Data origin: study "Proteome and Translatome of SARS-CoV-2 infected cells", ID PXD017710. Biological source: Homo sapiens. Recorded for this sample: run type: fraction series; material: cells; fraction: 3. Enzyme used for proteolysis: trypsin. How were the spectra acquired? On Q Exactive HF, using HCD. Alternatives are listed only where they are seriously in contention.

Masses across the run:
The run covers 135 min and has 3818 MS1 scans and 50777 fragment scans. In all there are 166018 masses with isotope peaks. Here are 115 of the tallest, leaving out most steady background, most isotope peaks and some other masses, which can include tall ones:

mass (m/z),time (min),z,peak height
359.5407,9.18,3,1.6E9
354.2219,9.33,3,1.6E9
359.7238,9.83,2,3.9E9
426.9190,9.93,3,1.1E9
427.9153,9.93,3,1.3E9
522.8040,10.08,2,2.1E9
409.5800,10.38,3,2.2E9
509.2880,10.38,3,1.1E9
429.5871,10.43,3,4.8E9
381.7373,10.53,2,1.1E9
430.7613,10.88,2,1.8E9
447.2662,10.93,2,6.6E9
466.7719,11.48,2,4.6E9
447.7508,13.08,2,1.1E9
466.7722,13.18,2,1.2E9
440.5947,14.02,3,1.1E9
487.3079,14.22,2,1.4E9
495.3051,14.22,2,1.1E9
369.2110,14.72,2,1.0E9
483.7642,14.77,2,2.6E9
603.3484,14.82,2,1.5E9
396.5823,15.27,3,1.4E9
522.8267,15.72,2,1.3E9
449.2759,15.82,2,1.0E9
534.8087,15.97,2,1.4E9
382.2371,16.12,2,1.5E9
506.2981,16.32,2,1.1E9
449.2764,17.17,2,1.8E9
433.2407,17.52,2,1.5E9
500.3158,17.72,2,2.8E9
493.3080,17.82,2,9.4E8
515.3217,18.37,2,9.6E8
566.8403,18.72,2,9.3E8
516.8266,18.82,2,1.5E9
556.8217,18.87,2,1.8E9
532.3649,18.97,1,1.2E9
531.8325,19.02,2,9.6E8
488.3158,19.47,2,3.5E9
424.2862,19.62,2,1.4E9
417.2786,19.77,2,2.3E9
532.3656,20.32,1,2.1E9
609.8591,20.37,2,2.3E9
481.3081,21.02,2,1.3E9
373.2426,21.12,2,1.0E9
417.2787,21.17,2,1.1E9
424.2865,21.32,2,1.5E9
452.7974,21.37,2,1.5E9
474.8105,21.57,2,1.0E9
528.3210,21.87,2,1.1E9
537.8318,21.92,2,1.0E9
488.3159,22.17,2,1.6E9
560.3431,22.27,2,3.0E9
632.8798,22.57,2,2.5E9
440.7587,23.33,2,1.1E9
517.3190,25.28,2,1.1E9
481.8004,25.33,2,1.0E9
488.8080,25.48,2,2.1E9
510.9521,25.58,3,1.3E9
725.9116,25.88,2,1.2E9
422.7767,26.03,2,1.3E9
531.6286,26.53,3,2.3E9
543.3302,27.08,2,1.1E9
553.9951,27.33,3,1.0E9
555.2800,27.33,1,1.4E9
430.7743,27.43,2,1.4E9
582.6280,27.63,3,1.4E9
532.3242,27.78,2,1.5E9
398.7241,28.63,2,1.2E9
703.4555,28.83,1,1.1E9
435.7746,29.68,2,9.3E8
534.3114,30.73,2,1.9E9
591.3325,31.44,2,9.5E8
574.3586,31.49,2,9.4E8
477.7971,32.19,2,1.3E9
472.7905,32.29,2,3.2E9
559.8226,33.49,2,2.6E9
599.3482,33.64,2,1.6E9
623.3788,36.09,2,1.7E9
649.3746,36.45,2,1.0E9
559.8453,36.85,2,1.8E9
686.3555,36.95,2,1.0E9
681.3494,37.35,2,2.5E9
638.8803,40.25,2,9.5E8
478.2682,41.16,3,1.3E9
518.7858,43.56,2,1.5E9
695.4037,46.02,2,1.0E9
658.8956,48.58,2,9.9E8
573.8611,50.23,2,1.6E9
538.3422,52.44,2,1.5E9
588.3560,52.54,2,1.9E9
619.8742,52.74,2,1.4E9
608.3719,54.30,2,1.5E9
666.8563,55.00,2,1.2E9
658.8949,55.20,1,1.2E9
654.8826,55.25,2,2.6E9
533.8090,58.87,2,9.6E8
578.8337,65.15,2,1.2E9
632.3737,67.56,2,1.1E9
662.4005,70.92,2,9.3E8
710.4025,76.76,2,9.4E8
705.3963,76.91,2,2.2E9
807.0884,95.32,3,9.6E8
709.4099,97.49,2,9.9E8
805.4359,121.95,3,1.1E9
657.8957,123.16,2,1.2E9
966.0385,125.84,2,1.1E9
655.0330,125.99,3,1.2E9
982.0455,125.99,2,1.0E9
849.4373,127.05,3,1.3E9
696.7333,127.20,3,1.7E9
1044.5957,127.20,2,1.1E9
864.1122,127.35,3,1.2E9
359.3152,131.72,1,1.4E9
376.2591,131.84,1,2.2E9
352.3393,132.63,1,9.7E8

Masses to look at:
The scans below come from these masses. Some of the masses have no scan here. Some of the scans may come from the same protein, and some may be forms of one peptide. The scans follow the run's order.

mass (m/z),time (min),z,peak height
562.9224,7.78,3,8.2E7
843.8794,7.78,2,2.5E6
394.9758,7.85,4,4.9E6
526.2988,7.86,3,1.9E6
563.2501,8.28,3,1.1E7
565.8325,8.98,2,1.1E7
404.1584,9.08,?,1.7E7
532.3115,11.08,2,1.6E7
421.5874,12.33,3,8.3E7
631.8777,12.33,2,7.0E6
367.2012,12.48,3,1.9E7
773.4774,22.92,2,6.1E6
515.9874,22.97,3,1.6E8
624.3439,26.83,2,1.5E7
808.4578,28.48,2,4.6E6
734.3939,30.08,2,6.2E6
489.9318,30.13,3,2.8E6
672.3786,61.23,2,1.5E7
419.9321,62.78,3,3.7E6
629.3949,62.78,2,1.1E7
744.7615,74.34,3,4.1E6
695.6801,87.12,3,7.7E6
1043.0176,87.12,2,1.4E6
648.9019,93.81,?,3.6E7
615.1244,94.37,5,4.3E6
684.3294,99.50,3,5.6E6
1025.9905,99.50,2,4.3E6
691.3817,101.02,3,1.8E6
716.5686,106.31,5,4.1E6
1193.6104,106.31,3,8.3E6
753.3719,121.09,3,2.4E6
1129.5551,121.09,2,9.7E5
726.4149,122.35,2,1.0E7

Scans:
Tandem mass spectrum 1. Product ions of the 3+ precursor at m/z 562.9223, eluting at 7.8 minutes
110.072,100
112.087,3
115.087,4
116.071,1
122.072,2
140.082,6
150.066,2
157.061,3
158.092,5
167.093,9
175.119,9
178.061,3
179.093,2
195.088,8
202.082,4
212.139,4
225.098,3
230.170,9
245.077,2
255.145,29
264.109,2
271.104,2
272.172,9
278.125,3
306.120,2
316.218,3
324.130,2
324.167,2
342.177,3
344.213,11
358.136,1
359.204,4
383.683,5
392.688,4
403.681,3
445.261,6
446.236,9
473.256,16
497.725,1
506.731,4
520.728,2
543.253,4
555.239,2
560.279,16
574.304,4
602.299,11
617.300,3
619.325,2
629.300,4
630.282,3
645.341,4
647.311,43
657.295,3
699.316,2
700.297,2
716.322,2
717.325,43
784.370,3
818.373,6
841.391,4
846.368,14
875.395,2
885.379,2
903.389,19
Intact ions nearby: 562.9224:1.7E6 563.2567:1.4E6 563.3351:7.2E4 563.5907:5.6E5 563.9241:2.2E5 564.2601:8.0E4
Explained peaks: 175.119: y1; 272.172: y2; 359.204: y3; 446.236: y4; 560.279: y5; 647.311: y6; 784.370: y7; 392.688: y7++; 841.391: y8; 344.213: b1; 473.256: b2; 602.299: b3; 717.325: b4; 846.368: b5; 903.389: b6; 520.728: b7++; 158.092: y1-NH3; 255.145: y2-NH3; 342.177: y3-NH3; 543.253: y5-NH3; 629.300: y6-H2O; 630.282: y6-NH3; 383.683: y7-H2O++; 699.316: b4-H2O; 700.297: b4-NH3; 885.379: b6-H2O; 555.239: b8-H2O++; 316.218: a1; 445.261: a2; 574.304: a3; 818.373: a5; 875.395: a6; 167.093: int. GH-CO; 195.088: int. GH; 202.082: int. SN; 225.098: int. HS; 245.077: int. ED; 306.120: int. EGH-H2O; 324.130: int. EGH; 110.072: imm H; 112.087: imm R-NH3; 230.170: whole tag
Leading candidate: (tmt)-NEEDEGHSNSSPR
Chance of being right: 0.99

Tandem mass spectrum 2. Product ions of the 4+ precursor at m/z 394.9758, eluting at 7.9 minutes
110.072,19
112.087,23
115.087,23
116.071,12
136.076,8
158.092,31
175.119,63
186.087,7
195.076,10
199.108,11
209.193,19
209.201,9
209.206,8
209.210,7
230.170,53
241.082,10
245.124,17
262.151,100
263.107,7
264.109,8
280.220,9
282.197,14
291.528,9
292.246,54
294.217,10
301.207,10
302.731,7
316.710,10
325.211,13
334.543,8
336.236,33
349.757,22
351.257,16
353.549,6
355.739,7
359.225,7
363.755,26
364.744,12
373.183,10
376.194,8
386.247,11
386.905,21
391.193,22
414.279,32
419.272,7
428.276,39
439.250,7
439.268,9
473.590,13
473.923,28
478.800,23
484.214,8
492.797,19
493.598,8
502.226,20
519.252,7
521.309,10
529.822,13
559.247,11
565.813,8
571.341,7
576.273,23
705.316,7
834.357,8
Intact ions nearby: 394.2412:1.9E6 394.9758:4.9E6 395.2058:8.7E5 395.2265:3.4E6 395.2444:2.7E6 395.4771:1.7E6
Explained peaks: 175.119: y1; 262.151: y2; 391.193: y3; 519.252: y4; 576.273: y5; 705.316: y6; 834.357: y7; 294.217: b1++; 291.528: b3+++; 334.543: b4+++; 529.822: b5++; 353.549: b5+++; 439.250: b7+++; 158.092: y1-NH3; 245.124: y2-NH3; 373.183: y3-H2O; 502.226: y4-NH3; 559.247: y5-NH3; 363.755: b2-NH3++; 428.276: b3-NH3++; 492.797: b4-NH3++; 521.309: b5-NH3++; 186.087: int. GQ; 112.087: imm R-NH3; 230.170: whole tag
Leading candidate: (tmt)-K(tmt)REEGQESR
Chance of being right: 0.99

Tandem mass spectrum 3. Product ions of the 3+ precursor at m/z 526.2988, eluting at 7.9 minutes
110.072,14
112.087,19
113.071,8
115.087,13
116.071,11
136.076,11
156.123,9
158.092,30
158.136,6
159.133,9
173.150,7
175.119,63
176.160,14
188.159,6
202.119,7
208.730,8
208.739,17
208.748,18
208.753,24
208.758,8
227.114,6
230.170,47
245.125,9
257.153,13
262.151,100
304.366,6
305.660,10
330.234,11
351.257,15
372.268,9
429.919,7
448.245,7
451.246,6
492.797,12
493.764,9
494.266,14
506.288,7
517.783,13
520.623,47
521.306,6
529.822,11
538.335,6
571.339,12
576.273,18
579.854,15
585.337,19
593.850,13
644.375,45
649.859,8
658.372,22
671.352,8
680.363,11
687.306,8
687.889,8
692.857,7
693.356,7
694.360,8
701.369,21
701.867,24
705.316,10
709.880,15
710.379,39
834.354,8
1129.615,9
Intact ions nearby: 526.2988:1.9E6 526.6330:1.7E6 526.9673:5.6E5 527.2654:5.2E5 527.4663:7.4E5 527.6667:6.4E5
The same neutral mass as scan 2, in a different charge state and at about the same time. The peaks in common include that scan's b5++, y1, y2, y5, y6 and y7.
Explained peaks: 175.119: y1; 262.151: y2; 576.273: y5; 705.316: y6; 834.354: y7; 372.268: b2++; 529.822: b5++; 593.850: b6++; 658.372: b7++; 158.092: y1-NH3; 245.125: y2-NH3; 687.306: y6-H2O; 492.797: b4-NH3++; 521.306: b5-NH3++; 585.337: b6-NH3++; 649.859: b7-NH3++; 520.623: prec-NH3+++; 112.087: imm R-NH3; 230.170: whole tag
Leading candidate: (tmt)-K(tmt)REEGQESR
Chance of being right: 0.99

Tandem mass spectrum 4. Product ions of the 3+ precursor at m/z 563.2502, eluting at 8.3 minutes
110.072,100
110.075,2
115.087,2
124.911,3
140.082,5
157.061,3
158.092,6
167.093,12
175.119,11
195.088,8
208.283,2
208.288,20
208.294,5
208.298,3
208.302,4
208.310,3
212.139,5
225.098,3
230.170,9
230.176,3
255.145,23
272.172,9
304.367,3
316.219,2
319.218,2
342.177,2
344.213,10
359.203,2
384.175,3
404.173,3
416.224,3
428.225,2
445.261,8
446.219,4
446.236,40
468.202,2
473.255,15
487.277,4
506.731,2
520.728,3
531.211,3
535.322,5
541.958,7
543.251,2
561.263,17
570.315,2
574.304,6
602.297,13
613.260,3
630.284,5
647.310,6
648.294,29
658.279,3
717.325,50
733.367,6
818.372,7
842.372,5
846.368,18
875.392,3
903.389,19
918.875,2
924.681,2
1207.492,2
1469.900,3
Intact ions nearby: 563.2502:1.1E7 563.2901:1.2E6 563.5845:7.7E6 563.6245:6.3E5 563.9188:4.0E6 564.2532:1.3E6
Relative to scan 1, this peptide measures about 0.98 Da heavier. The peaks in common include scan 1's b4, b5, b6, b7++, y1, y2, y3 and y4. Shifted by that mass: scan 1's y5 to 561.263, y6 to 648.294, y8 to 842.372.
Explained peaks: 175.119: y1; 272.172: y2; 359.203: y3; 446.236: y4; 561.263: y5; 648.294: y6; 842.372: y8; 344.213: b1; 473.255: b2; 602.297: b3; 717.325: b4; 846.368: b5; 903.389: b6; 520.728: b7++; 158.092: y1-NH3; 255.145: y2-NH3; 342.177: y3-NH3; 428.225: y4-H2O; 543.251: y5-H2O; 630.284: y6-H2O; 384.175: y7-H2O++; 316.219: a1; 445.261: a2; 574.304: a3; 818.372: a5; 875.392: a6; 167.093: int. GH-CO; 195.088: int. GH; 225.098: int. HS; 110.072: imm H; 230.170: whole tag
Leading candidate: (tmt)-NEEDEGHSN(deam)SSPR
Chance of being right: 0.99

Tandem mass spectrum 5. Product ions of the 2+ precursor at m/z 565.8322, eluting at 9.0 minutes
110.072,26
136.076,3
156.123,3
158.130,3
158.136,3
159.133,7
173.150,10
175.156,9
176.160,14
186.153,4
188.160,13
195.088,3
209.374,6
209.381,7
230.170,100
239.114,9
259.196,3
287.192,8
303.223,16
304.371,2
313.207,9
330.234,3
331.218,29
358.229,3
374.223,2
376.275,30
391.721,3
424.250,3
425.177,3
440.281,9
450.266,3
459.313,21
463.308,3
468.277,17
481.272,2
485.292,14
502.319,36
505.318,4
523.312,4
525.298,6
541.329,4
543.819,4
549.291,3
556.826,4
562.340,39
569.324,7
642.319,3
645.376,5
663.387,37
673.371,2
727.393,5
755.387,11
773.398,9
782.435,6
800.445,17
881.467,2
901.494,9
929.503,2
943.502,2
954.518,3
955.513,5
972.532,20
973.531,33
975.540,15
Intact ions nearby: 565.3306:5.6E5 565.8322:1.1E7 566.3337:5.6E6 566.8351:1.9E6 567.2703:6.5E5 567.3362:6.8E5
Explained peaks: 376.275: y1; 505.318: y2; 562.340: y3; 287.192: b1; 569.324: b5; 755.387: b7; 259.196: a1; 541.329: a5; 727.393: a7; 556.826: prec-H2O++; 230.170: whole tag
Leading candidate: (tmt)-GPAGGGEK(tmt)
Chance of being right: 0.45

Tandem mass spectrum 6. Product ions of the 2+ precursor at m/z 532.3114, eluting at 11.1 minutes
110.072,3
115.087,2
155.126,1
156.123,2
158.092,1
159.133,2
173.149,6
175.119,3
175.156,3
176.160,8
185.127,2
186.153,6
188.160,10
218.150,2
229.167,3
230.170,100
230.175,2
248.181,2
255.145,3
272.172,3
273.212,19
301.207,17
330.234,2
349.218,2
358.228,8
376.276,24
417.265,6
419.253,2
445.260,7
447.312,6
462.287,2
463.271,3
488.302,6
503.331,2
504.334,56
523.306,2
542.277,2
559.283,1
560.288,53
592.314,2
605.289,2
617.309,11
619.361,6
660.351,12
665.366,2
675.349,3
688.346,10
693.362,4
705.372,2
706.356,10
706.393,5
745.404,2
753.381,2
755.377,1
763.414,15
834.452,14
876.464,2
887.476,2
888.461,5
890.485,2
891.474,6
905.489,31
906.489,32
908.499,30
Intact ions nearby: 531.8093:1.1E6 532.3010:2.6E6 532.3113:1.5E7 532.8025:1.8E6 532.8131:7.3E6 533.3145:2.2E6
Explained peaks: 376.276: y1; 447.312: y2; 504.334: y3; 619.361: y4; 706.393: y5; 763.414: y6; 301.207: b1; 358.228: b2; 445.260: b3; 560.288: b4; 617.309: b5; 688.346: b6; 745.404: y6-H2O; 542.277: b4-H2O; 273.212: a1; 330.234: a2; 417.265: a3; 660.351: a6; 523.306: prec-H2O++; 230.170: whole tag
Leading candidate: (tmt)-AGSDGAK(tmt)
Chance of being right: 0.99

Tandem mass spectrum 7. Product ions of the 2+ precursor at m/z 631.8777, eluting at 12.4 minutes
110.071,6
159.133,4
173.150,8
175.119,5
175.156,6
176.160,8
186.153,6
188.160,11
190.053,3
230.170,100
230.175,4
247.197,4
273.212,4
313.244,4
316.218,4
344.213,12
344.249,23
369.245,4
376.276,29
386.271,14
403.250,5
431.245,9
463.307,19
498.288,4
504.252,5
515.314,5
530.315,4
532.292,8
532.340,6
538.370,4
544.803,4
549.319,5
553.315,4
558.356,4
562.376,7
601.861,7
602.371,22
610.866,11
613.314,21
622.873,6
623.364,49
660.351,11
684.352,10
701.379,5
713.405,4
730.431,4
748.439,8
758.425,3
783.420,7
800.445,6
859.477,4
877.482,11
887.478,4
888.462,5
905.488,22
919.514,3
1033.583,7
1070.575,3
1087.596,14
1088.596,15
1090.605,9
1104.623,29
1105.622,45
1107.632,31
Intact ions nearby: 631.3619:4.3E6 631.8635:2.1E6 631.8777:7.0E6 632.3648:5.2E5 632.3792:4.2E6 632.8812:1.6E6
Explained peaks: 376.276: y1; 463.307: y2; 562.376: y3; 748.439: y5; 877.482: y6; 386.271: b1; 515.314: b2; 701.379: b4; 800.445: b5; 887.478: b6; 730.431: y5-H2O; 859.477: y6-H2O; 498.288: b2-NH3; 613.314: b3-NH3; 684.352: b4-NH3; 783.420: b5-NH3; 622.873: prec-H2O++; 623.364: prec-NH3++; 230.170: whole tag
Leading candidate: (tmt)-REDAVSK(tmt)
Chance of being right: 0.95

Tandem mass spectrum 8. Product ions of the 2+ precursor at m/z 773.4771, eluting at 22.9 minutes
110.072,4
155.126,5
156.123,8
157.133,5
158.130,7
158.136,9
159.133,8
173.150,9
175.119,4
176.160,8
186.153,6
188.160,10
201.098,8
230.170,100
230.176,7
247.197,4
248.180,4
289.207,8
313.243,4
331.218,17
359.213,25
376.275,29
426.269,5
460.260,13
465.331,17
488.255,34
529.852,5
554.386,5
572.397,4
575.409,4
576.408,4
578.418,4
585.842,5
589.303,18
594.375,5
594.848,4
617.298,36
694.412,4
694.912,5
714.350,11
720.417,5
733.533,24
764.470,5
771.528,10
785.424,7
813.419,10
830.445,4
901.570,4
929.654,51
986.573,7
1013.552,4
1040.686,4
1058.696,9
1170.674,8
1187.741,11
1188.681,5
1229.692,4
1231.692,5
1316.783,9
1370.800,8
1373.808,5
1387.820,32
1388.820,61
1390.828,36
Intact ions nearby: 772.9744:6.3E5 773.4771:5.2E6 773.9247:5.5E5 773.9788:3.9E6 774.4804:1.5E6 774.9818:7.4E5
Explained peaks: 376.275: y1; 733.533: y2; 929.654: y4; 465.331: y4++; 1058.696: y5; 529.852: y5++; 1187.741: y6; 594.375: y6++; 359.213: b1; 488.255: b2; 617.298: b3; 714.350: b4; 813.419: b5; 1170.674: b6; 585.842: b6++; 1040.686: y5-H2O; 331.218: a1; 460.260: a2; 589.303: a3; 785.424: a5; 764.470: prec-H2O++; 554.386: int. PVK(tmt); 230.170: whole tag
Leading candidate: (tmt)-EEEPVK(tmt)K(tmt)
Chance of being right: 0.99

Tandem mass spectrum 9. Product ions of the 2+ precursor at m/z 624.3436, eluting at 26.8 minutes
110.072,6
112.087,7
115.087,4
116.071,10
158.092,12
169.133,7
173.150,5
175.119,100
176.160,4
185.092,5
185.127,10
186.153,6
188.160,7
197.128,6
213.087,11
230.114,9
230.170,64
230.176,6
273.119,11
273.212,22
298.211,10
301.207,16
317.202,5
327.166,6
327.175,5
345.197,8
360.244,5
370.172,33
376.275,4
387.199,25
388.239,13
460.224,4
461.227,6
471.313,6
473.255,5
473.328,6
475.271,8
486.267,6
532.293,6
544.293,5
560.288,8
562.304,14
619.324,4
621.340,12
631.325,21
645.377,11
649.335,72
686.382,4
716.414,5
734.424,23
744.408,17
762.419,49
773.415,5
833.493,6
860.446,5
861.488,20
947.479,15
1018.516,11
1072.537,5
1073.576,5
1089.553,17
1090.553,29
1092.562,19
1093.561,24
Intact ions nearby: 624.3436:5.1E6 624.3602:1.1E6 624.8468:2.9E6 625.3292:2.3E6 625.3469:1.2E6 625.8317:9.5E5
Explained peaks: 175.119: y1; 387.199: y3; 486.267: y4; 686.382: y6; 773.415: y7; 860.446: y8; 947.479: y9; 301.207: b1; 388.239: b2; 475.271: b3; 562.304: b4; 649.335: b5; 762.419: b6; 861.488: b7; 1073.576: b9; 158.092: y1-NH3; 273.119: y2-NH3; 370.172: y3-NH3; 544.293: b4-H2O; 631.325: b5-H2O; 744.408: b6-H2O; 273.212: a1; 360.244: a2; 621.340: a5; 734.424: a6; 833.493: a7; 169.133: int. VP-CO; 185.092: int. PD-CO; 197.128: int. VP; 213.087: int. PD; 112.087: imm R-NH3; 230.170: whole tag
Leading candidate: (tmt)-ASSSSLVPDR
Chance of being right: 0.99

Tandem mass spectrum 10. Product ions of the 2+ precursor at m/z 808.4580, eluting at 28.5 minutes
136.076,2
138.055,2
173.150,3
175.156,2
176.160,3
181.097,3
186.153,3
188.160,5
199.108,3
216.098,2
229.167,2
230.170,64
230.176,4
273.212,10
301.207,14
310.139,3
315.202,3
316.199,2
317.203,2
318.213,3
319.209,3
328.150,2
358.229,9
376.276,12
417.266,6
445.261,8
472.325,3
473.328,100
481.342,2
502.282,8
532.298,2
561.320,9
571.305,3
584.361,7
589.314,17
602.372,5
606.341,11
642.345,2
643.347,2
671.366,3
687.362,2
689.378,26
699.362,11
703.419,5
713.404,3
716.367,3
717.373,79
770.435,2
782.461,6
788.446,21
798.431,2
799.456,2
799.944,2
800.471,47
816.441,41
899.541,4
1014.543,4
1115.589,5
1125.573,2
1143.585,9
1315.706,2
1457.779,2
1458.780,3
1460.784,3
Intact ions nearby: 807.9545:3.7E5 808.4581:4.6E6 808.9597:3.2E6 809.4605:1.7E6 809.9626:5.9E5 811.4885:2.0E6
Explained peaks: 376.276: y1; 473.328: y2; 602.372: y3; 703.419: y4; 800.471: y5; 899.541: y6; 1315.706: y11; 301.207: b1; 358.229: b2; 445.261: b3; 502.282: b4; 589.314: b5; 717.373: b6; 816.441: b7; 1014.543: b9; 1143.585: b10; 584.361: y3-H2O; 782.461: y5-H2O; 571.305: b5-H2O; 699.362: b6-H2O; 798.431: b7-H2O; 1125.573: b10-H2O; 273.212: a1; 417.266: a3; 561.320: a5; 689.378: a6; 788.446: a7; 1115.589: a10; 799.456: prec-H2O++; 799.944: prec-NH3++; 181.097: int. PT-H2O; 199.108: int. PT; 216.098: int. SQ; 310.139: int. PTE-H2O; 328.150: int. PTE; 230.170: whole tag
Leading candidate: (tmt)-AGSGSQVPTEPK(tmt)
Chance of being right: 0.99

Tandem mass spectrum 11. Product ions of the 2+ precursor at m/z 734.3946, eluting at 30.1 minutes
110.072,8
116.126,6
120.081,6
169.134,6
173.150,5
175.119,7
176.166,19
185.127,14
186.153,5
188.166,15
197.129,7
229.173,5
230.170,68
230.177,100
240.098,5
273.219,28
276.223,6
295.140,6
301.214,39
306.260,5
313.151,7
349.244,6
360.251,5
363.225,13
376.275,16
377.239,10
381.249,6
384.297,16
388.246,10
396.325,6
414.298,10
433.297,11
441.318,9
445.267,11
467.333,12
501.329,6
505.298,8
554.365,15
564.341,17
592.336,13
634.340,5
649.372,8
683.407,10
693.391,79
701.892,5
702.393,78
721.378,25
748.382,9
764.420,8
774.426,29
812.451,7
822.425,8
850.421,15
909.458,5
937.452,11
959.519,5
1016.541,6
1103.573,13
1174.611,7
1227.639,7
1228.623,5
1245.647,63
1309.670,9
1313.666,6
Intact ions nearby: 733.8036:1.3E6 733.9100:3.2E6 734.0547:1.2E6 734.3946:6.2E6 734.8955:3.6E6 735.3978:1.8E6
Explained peaks: 376.275: y1; 433.297: y2; 649.372: y4; 377.239: b1; 505.298: b2; 634.340: b3; 748.382: b4; 702.393: y5-H2O; 349.244: a1; 120.081: imm F; 230.170: whole tag
Leading candidate: (tmt)-FQENASEGK(tmt)
Chance of being right: 0.99

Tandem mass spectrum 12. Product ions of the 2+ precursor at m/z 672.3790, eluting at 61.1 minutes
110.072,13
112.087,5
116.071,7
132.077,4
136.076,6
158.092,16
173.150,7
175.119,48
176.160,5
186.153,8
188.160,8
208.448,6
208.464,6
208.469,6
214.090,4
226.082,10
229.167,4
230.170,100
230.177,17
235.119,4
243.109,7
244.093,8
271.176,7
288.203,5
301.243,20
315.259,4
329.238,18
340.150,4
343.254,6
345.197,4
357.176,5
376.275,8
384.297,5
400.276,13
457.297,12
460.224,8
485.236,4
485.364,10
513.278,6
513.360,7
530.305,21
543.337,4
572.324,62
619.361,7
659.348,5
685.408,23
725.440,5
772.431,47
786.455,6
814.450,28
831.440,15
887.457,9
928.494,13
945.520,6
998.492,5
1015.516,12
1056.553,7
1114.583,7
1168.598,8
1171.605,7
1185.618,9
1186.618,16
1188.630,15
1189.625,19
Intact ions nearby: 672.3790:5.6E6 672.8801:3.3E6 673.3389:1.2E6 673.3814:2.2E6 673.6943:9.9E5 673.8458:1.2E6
Explained peaks: 175.119: y1; 288.203: y2; 530.305: y4; 659.348: y5; 772.431: y6; 887.457: y7; 1015.516: y8; 329.238: b1; 457.297: b2; 572.324: b3; 685.408: b4; 814.450: b5; 928.494: b6; 1056.553: b7; 158.092: y1-NH3; 271.176: y2-NH3; 513.278: y4-NH3; 998.492: y8-NH3; 301.243: a1; 786.455: a5; 243.109: int. NQ; 244.093: int. QD; 357.176: int. QDL; 485.236: int. LENQ; 112.087: imm R-NH3; 230.170: whole tag
Leading candidate: (tmt)-VQDLENQLR
Chance of being right: 0.99

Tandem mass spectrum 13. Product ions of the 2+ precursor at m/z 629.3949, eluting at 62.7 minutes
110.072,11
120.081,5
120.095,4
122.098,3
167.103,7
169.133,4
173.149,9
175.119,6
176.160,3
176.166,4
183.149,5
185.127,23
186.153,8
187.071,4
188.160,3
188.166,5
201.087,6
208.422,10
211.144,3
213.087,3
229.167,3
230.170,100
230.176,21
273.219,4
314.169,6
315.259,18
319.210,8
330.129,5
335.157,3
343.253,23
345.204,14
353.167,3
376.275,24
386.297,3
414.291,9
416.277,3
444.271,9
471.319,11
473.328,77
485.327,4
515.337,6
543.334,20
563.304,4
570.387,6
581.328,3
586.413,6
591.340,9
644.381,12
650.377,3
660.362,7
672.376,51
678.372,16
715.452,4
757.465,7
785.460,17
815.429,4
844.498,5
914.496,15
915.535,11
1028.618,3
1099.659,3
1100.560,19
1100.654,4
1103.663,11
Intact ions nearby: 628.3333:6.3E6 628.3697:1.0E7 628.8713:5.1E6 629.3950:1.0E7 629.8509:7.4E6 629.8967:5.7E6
Explained peaks: 376.275: y1; 473.328: y2; 586.413: y3; 715.452: y4; 844.498: y5; 915.535: y6; 343.253: b1; 414.291: b2; 543.334: b3; 672.376: b4; 785.460: b5; 315.259: a1; 386.297: a2; 515.337: a3; 644.381: a4; 757.465: a5; 330.129: int. AEE; 230.170: whole tag
Leading candidate: (tmt)-IAEELPK(tmt)
Chance of being right: 0.99

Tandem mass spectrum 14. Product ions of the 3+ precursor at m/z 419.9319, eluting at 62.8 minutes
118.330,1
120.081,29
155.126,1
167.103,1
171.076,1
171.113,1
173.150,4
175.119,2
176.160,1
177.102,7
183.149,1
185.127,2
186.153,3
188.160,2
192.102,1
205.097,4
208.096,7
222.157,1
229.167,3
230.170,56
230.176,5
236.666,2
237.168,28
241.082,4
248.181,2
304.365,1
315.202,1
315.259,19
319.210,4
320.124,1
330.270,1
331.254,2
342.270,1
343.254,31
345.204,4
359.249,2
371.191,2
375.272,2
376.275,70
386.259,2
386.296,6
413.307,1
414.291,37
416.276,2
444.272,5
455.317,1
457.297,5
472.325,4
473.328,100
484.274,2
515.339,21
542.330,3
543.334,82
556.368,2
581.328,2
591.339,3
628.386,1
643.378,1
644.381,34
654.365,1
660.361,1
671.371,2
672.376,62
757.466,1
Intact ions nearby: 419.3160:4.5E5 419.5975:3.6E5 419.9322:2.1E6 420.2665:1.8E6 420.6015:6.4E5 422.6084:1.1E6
The same neutral mass as scan 13, at another charge and at about the same time. The peaks in common include scan 13's b1, b2, b3, b4, y1 and y2.
Explained peaks: 376.275: y1; 473.328: y2; 237.168: y2++; 343.254: b1; 414.291: b2; 543.334: b3; 672.376: b4; 359.249: y1-NH3; 455.317: y2-H2O; 654.365: b4-H2O; 315.259: a1; 386.296: a2; 515.339: a3; 644.381: a4; 230.170: whole tag
Leading candidate: (tmt)-IAEELPK(tmt)
Chance of being right: 0.99

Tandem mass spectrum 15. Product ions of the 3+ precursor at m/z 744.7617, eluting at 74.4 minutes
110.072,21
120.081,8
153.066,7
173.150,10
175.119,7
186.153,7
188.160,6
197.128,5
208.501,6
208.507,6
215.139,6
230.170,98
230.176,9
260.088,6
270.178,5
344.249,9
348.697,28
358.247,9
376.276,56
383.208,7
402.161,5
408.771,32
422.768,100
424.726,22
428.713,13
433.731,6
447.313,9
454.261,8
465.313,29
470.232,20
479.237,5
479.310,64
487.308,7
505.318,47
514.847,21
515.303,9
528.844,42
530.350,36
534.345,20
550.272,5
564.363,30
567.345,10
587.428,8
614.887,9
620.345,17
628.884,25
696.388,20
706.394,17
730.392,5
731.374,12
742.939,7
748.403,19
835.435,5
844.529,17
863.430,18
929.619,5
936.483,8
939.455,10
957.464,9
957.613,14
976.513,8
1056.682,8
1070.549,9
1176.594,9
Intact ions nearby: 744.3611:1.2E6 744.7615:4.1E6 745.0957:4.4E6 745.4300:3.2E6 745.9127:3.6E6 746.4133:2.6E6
Explained peaks: 376.276: y1; 505.318: y2; 620.345: y3; 748.403: y4; 863.430: y5; 976.513: y6; 1176.594: y8; 587.428: b1; 358.247: b2++; 844.529: b3; 422.768: b3++; 957.613: b4; 479.310: b4++; 1056.682: b5; 528.844: b5++; 564.363: b6++; 628.884: b7++; 742.939: b9++; 487.308: y2-H2O; 730.392: y4-H2O; 731.374: y4-NH3; 929.619: a4; 230.170: whole tag
Leading candidate: (tmt)-K(tmt)QELVAELDQDEK(tmt)
Chance of being right: 0.99
Likely co-fragmented peptide: (tmt)-HSLEC(cam)TLILTEGDSAK(tmt) (3+, m/z 744.74): 447.313: y2; 454.261: b2; 534.345: y3; 567.345: b3; 696.388: b4; 706.394: y5; 835.435: y6; 936.483: y7; 957.464: b6; 1070.549: b7

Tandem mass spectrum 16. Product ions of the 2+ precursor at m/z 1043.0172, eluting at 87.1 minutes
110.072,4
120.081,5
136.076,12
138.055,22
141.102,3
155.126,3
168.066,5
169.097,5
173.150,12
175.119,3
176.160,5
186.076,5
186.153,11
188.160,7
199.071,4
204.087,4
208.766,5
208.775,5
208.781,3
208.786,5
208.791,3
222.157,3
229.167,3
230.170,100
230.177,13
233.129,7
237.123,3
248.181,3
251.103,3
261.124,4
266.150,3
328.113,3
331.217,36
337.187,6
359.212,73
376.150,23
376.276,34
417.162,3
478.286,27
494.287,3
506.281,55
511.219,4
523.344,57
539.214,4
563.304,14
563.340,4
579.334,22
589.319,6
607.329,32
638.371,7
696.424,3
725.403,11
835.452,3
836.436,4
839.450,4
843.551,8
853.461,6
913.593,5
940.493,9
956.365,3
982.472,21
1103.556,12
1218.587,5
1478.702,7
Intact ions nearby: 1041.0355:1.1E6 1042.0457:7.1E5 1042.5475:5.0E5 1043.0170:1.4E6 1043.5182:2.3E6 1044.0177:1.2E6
Explained peaks: 376.276: y1; 523.344: y2; 638.371: y3; 725.403: y4; 853.461: y5; 940.493: y6; 1103.556: y7; 1218.587: y8; 1478.702: y10; 359.212: b1; 506.281: b2; 607.329: b3; 982.472: b6; 835.452: y5-H2O; 836.436: y5-NH3; 589.319: b3-H2O; 331.217: a1; 478.286: a2; 579.334: a3; 233.129: int. PY-CO; 251.103: int. YS; 261.124: int. PY; 376.150: int. PYD; 539.214: int. PYDY; 120.081: imm F; 136.076: imm Y; 230.170: whole tag
Leading candidate: (tmt)-EFTPYDYSQSDFK(tmt)
Chance of being right: 0.99

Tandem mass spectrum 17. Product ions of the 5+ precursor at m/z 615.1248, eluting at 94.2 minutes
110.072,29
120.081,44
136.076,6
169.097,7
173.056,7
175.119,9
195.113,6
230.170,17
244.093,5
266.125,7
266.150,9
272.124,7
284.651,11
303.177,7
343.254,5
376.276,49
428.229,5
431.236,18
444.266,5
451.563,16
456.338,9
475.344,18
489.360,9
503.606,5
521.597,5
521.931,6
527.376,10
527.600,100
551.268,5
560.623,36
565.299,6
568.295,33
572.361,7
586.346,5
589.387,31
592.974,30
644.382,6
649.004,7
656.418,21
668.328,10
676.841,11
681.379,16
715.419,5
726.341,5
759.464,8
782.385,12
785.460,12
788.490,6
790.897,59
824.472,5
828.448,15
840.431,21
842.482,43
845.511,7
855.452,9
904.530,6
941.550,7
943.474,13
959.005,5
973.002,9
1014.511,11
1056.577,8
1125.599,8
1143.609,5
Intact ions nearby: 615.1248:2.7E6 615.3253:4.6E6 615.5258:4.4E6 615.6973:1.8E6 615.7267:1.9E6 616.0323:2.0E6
Explained peaks: 175.119: y1; 303.177: y2; 431.236: y3; 568.295: y4; 284.651: y4++; 681.379: y5; 828.448: y6; 943.474: y7; 1014.511: y8; 855.452: b5; 428.229: b5++; 676.841: b9++; 451.563: b9+++; 790.897: b11++; 527.600: b11+++; 840.431: b12++; 560.623: b12+++; 592.974: b13+++; 973.002: b15++; 649.004: b15+++; 551.268: y4-NH3; 668.328: b9-NH3++; 782.385: b11-NH3++; 169.097: int. PA; 195.113: int. PP; 244.093: int. QD; 266.125: int. HQ; 266.150: int. PPA; 565.299: int. PPALAD; 110.072: imm H; 120.081: imm F; 230.170: whole tag
Leading candidate: (tmt)-ERPQDRPEDLDVPPALADFIHQQR
Chance of being right: 0.99
Likely co-fragmented peptide: (tmt)-LIAEEGVDSLNVK(tmt) (3+, m/z 615.70): 376.276: y1; 456.338: b2; 475.344: y2; 527.376: b3; 589.387: y3; 656.418: b4; 785.460: b5; 842.482: b6; 904.530: y6; 941.550: b7; 1056.577: b8; 1143.609: b9

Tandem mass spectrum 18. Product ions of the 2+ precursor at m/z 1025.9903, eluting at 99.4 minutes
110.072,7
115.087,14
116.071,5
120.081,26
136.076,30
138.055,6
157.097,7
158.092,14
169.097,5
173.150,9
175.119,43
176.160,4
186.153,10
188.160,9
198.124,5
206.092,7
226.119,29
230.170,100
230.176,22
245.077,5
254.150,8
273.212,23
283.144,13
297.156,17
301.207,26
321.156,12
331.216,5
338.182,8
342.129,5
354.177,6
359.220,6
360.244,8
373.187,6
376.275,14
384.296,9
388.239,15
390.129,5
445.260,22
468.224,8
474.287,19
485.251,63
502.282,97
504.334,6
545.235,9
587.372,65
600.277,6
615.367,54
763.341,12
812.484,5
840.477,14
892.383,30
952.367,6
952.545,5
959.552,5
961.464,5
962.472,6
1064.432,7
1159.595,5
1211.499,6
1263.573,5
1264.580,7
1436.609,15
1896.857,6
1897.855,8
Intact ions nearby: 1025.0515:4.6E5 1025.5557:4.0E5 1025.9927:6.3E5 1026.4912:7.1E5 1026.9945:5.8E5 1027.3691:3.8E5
Explained peaks: 175.119: y1; 338.182: y2; 485.251: y3; 600.277: y4; 763.341: y5; 892.383: y6; 1064.432: y8; 1211.499: y9; 1436.609: y11; 301.207: b1; 388.239: b2; 445.260: b3; 502.282: b4; 615.367: b5; 840.477: b7; 1159.595: b10; 158.092: y1-NH3; 321.156: y2-NH3; 468.224: y3-NH3; 273.212: a1; 360.244: a2; 474.287: a4; 587.372: a5; 812.484: a7; 198.124: int. PQ-CO; 226.119: int. PQ; 245.077: int. DE; 373.187: int. PQF; 545.235: int. PQFGD; 120.081: imm F; 136.076: imm Y; 230.170: whole tag
Leading candidate: (tmt)-ASGGLPQFGDEYDFYR
Chance of being right: 0.99

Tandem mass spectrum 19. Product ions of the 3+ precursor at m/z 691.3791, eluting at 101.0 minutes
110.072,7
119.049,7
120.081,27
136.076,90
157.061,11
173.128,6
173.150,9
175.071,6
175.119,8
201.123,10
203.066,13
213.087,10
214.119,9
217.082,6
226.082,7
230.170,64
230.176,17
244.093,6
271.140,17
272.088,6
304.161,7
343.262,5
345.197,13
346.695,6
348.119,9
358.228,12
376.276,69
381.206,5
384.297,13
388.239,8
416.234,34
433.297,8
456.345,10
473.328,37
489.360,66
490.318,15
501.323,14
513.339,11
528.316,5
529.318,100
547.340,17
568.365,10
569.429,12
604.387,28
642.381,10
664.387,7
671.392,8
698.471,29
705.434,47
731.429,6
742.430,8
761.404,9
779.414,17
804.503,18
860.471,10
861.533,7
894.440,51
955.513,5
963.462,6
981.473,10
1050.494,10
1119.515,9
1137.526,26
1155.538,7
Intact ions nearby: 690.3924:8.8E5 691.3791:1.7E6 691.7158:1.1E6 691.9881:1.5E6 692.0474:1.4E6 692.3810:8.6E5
Explained peaks: 376.276: y1; 489.360: y2; 604.387: y3; 705.434: y4; 804.503: y5; 345.197: b1; 416.234: b2; 529.318: b3; 779.414: b5; 894.440: b6; 981.473: b7; 1155.538: b9; 761.404: b5-H2O; 963.462: b7-H2O; 1050.494: b8-H2O; 1137.526: b9-H2O; 388.239: a2; 501.323: a3; 157.061: int. SS-H2O; 173.128: int. SL-CO; 175.071: int. SS; 201.123: int. SL; 203.066: int. SD; 217.082: int. TD; 136.076: imm Y; 230.170: whole tag
Leading candidate: (tmt)-DAIYSDSSSLVTDLK(tmt)
Chance of being right: 0.99

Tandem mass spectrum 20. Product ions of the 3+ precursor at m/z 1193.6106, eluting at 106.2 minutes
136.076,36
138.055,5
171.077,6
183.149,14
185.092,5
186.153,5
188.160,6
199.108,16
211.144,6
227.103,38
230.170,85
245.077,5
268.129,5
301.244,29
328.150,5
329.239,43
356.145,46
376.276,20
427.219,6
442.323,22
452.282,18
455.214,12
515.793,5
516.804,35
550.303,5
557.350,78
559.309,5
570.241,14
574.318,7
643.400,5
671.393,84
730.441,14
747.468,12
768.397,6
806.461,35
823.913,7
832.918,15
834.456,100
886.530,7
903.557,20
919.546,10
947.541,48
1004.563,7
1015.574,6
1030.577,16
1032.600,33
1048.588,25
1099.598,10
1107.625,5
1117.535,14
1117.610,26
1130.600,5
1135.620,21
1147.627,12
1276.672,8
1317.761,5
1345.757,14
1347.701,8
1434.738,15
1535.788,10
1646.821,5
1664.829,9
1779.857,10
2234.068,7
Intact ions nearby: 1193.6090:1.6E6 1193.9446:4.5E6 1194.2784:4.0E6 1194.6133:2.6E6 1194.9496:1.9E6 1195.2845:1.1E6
Explained peaks: 376.276: y1; 747.468: y4; 903.557: y6; 452.282: y6++; 1032.600: y7; 516.804: y7++; 1147.627: y8; 574.318: y8++; 1276.672: y9; 1347.701: y10; 1434.738: y11; 1535.788: y12; 768.397: y12++; 1664.829: y13; 832.918: y13++; 1779.857: y14; 2234.068: y18; 1117.535: y18++; 329.239: b1; 442.323: b2; 557.350: b3; 671.393: b4; 834.456: b5; 947.541: b6; 1048.588: b7; 1135.620: b8; 1345.757: b10; 730.441: y4-NH3; 886.530: y6-NH3; 1015.574: y7-NH3; 1130.600: y8-NH3; 1646.821: y13-H2O; 823.913: y13-H2O++; 1030.577: b7-H2O; 1117.610: b8-H2O; 301.244: a1; 643.400: a4; 806.461: a5; 919.546: a6; 1107.625: a8; 1317.761: a10; 183.149: int. PL-CO; 185.092: int. SP; 199.108: int. PE-CO; 211.144: int. PL; 227.103: int. PE; 245.077: int. DE; 356.145: int. PEE; 455.214: int. PEEV; 570.241: int. PEEVD; 136.076: imm Y; 230.170: whole tag
Leading candidate: (tmt)-VLDNYLTSPLPEEVDETSAEDEGVSQRK(tmt)
Chance of being right: 0.99

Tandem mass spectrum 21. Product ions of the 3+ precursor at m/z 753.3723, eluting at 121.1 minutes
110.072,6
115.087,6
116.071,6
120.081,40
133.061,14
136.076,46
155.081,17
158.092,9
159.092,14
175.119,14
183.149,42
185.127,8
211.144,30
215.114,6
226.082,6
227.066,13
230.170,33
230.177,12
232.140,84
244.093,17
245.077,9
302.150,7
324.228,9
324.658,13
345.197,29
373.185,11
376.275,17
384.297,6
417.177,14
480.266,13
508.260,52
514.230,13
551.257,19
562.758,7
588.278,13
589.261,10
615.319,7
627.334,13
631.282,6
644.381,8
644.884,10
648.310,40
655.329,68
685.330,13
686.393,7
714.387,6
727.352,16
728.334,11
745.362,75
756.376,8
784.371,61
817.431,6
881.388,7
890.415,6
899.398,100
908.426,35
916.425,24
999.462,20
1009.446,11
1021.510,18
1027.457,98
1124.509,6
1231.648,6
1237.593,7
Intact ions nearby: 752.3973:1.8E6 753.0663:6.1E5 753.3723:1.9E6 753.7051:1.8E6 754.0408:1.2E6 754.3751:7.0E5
Explained peaks: 175.119: y1; 232.140: y2; 551.257: y5; 648.310: y6; 324.658: y6++; 745.362: y7; 373.185: y7++; 908.426: y8; 1021.510: y9; 1231.648: y11; 345.197: b1; 508.260: b2; 655.329: b3; 784.371: b4; 899.398: b5; 1027.457: b6; 1124.509: b7; 1237.593: b8; 158.092: y1-NH3; 215.114: y2-NH3; 631.282: y6-NH3; 727.352: y7-H2O; 728.334: y7-NH3; 890.415: y8-H2O; 881.388: b5-H2O; 1009.446: b6-H2O; 480.266: a2; 627.334: a3; 756.376: a4; 999.462: a6; 155.081: int. PG; 183.149: int. PL-CO; 211.144: int. PL; 227.066: int. ED-H2O; 244.093: int. DQ; 245.077: int. ED; 302.150: int. PGF; 324.228: int. PLL; 417.177: int. PGFD; 514.230: int. PPGFD; 120.081: imm F; 136.076: imm Y; 230.170: whole tag
Leading candidate: (tmt)-DYFEDQPLLYPPGFDGR
Chance of being right: 0.99

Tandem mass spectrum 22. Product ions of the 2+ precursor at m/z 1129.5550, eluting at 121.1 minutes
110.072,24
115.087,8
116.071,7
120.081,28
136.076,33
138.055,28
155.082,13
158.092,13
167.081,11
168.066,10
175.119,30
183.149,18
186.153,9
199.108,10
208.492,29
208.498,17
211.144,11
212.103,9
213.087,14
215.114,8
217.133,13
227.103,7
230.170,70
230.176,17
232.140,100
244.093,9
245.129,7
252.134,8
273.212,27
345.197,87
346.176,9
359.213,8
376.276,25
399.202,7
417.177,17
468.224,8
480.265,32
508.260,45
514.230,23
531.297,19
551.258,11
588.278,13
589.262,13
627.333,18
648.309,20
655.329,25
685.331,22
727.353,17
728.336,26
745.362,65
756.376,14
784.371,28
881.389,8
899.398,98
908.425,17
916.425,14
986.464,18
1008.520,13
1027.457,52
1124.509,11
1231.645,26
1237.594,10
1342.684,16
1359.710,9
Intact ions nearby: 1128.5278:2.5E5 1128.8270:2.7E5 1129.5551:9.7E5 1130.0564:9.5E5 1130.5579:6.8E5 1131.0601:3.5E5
The same neutral mass as scan 21, in a different charge state and at about the same time. Shared peaks include that scan's b8, y1, y2, y5, y6, y7, y8 and y11.
Explained peaks: 175.119: y1; 232.140: y2; 551.258: y5; 648.309: y6; 745.362: y7; 908.425: y8; 1231.645: y11; 1359.710: y12; 345.197: b1; 508.260: b2; 655.329: b3; 784.371: b4; 899.398: b5; 1027.457: b6; 1124.509: b7; 1237.594: b8; 158.092: y1-NH3; 215.114: y2-NH3; 727.353: y7-H2O; 728.336: y7-NH3; 1342.684: y12-NH3; 881.389: b5-H2O; 480.265: a2; 627.333: a3; 756.376: a4; 155.082: int. PG; 183.149: int. PL-CO; 211.144: int. PL; 244.093: int. DQ; 252.134: int. PPG; 399.202: int. PPGF; 417.177: int. PGFD; 514.230: int. PPGFD; 120.081: imm F; 136.076: imm Y; 230.170: whole tag
Leading candidate: (tmt)-DYFEDQPLLYPPGFDGR
Chance of being right: 0.99

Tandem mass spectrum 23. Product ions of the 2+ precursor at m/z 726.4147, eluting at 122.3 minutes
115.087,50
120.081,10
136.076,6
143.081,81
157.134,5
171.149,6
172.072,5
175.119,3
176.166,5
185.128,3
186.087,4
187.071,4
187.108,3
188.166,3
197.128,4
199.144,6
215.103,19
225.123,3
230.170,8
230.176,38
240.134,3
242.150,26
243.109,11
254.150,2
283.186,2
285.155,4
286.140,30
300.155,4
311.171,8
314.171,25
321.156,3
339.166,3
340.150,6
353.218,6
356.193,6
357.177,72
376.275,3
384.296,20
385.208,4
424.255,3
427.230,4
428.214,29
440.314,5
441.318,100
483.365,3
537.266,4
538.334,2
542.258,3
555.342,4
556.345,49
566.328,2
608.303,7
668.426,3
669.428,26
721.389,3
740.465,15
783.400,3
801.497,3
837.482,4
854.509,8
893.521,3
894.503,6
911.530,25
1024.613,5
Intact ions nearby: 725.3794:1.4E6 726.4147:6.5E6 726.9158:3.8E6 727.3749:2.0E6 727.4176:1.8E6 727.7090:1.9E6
Explained peaks: no assignments
Leading candidate: none found

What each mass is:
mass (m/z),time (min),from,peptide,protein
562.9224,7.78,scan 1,(tmt)-NEEDEGHSNSSPR,HNRNPD
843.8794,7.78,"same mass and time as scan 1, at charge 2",(tmt)-NEEDEGHSNSSPR,HNRNPD
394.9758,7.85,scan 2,(tmt)-K(tmt)REEGQESR,RBM6
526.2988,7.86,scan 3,(tmt)-K(tmt)REEGQESR,RBM6
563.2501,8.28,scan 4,(tmt)-NEEDEGHSN(deam)SSPR,HNRNPD
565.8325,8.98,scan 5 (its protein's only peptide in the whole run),(tmt)-GPAGGGEK(tmt) (only a guess),"NOM1, if the peptide is right (rests on one peptide)"
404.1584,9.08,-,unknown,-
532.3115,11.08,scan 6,(tmt)-AGSDGAK(tmt),CLIC1
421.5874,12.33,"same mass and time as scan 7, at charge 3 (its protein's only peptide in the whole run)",(tmt)-REDAVSK(tmt),SSR3 (rests on one peptide)
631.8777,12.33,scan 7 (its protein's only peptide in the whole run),(tmt)-REDAVSK(tmt),SSR3 (rests on one peptide)
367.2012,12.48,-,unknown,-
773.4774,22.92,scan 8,(tmt)-EEEPVK(tmt)K(tmt),HNRNPD (or a close relative)
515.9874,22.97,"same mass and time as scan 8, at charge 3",(tmt)-EEEPVK(tmt)K(tmt),HNRNPD (or a close relative)
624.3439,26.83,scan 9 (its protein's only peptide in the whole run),(tmt)-ASSSSLVPDR,SLC35B1 (rests on one peptide)
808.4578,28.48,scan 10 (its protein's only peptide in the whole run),(tmt)-AGSGSQVPTEPK(tmt),SDC4 (rests on one peptide)
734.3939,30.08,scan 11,(tmt)-FQENASEGK(tmt),RBM6
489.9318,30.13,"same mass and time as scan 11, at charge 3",(tmt)-FQENASEGK(tmt),RBM6
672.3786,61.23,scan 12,(tmt)-VQDLENQLR,GULP1
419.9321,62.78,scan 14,(tmt)-IAEELPK(tmt),EXOSC10
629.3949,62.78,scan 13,(tmt)-IAEELPK(tmt),EXOSC10
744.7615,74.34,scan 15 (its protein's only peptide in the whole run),(tmt)-K(tmt)QELVAELDQDEK(tmt),MAP3K7 (rests on one peptide)
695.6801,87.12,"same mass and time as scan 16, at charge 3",(tmt)-EFTPYDYSQSDFK(tmt),EXOSC10
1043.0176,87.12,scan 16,(tmt)-EFTPYDYSQSDFK(tmt),EXOSC10
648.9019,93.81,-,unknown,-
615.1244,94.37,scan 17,(tmt)-ERPQDRPEDLDVPPALADFIHQQR,EXOSC10
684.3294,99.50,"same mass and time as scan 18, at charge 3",(tmt)-ASGGLPQFGDEYDFYR,EXOSC10
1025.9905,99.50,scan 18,(tmt)-ASGGLPQFGDEYDFYR,EXOSC10
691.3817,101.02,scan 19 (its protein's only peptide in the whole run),(tmt)-DAIYSDSSSLVTDLK(tmt),MYCBP2 (rests on one peptide)
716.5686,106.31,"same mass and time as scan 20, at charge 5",(tmt)-VLDNYLTSPLPEEVDETSAEDEGVSQRK(tmt),CLIC1
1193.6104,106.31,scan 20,(tmt)-VLDNYLTSPLPEEVDETSAEDEGVSQRK(tmt),CLIC1
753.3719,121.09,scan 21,(tmt)-DYFEDQPLLYPPGFDGR,THG1L
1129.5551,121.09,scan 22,(tmt)-DYFEDQPLLYPPGFDGR,THG1L
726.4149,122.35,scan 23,unknown,-

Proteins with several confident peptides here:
- Scans 1, 4 and 8: 2 peptides of Heterogeneous nuclear ribonucleoprotein D0 (HNRNPD, Q14103). These scans cover residues 73-85 and 232-238 of its 355 residues. 1 of the peptides could also come from a close relative.
- Scans 2, 3 and 11: 2 peptides of RNA-binding protein 6 (RBM6, P78332). These scans cover residues 606-614 and 863-871 of its 1123 residues.
- Scans 6 and 20: 2 peptides of Chloride intracellular channel protein 1 (CLIC1, O00299). These scans cover residues 14-20 and 139-166 of its 241 residues.
- Scans 13, 14, 16, 17 and 18: 4 peptides of Exosome complex component 10 (EXOSC10, Q01780). These scans cover residues 49-64, 222-245, 540-546 and 814-826 of its 885 residues.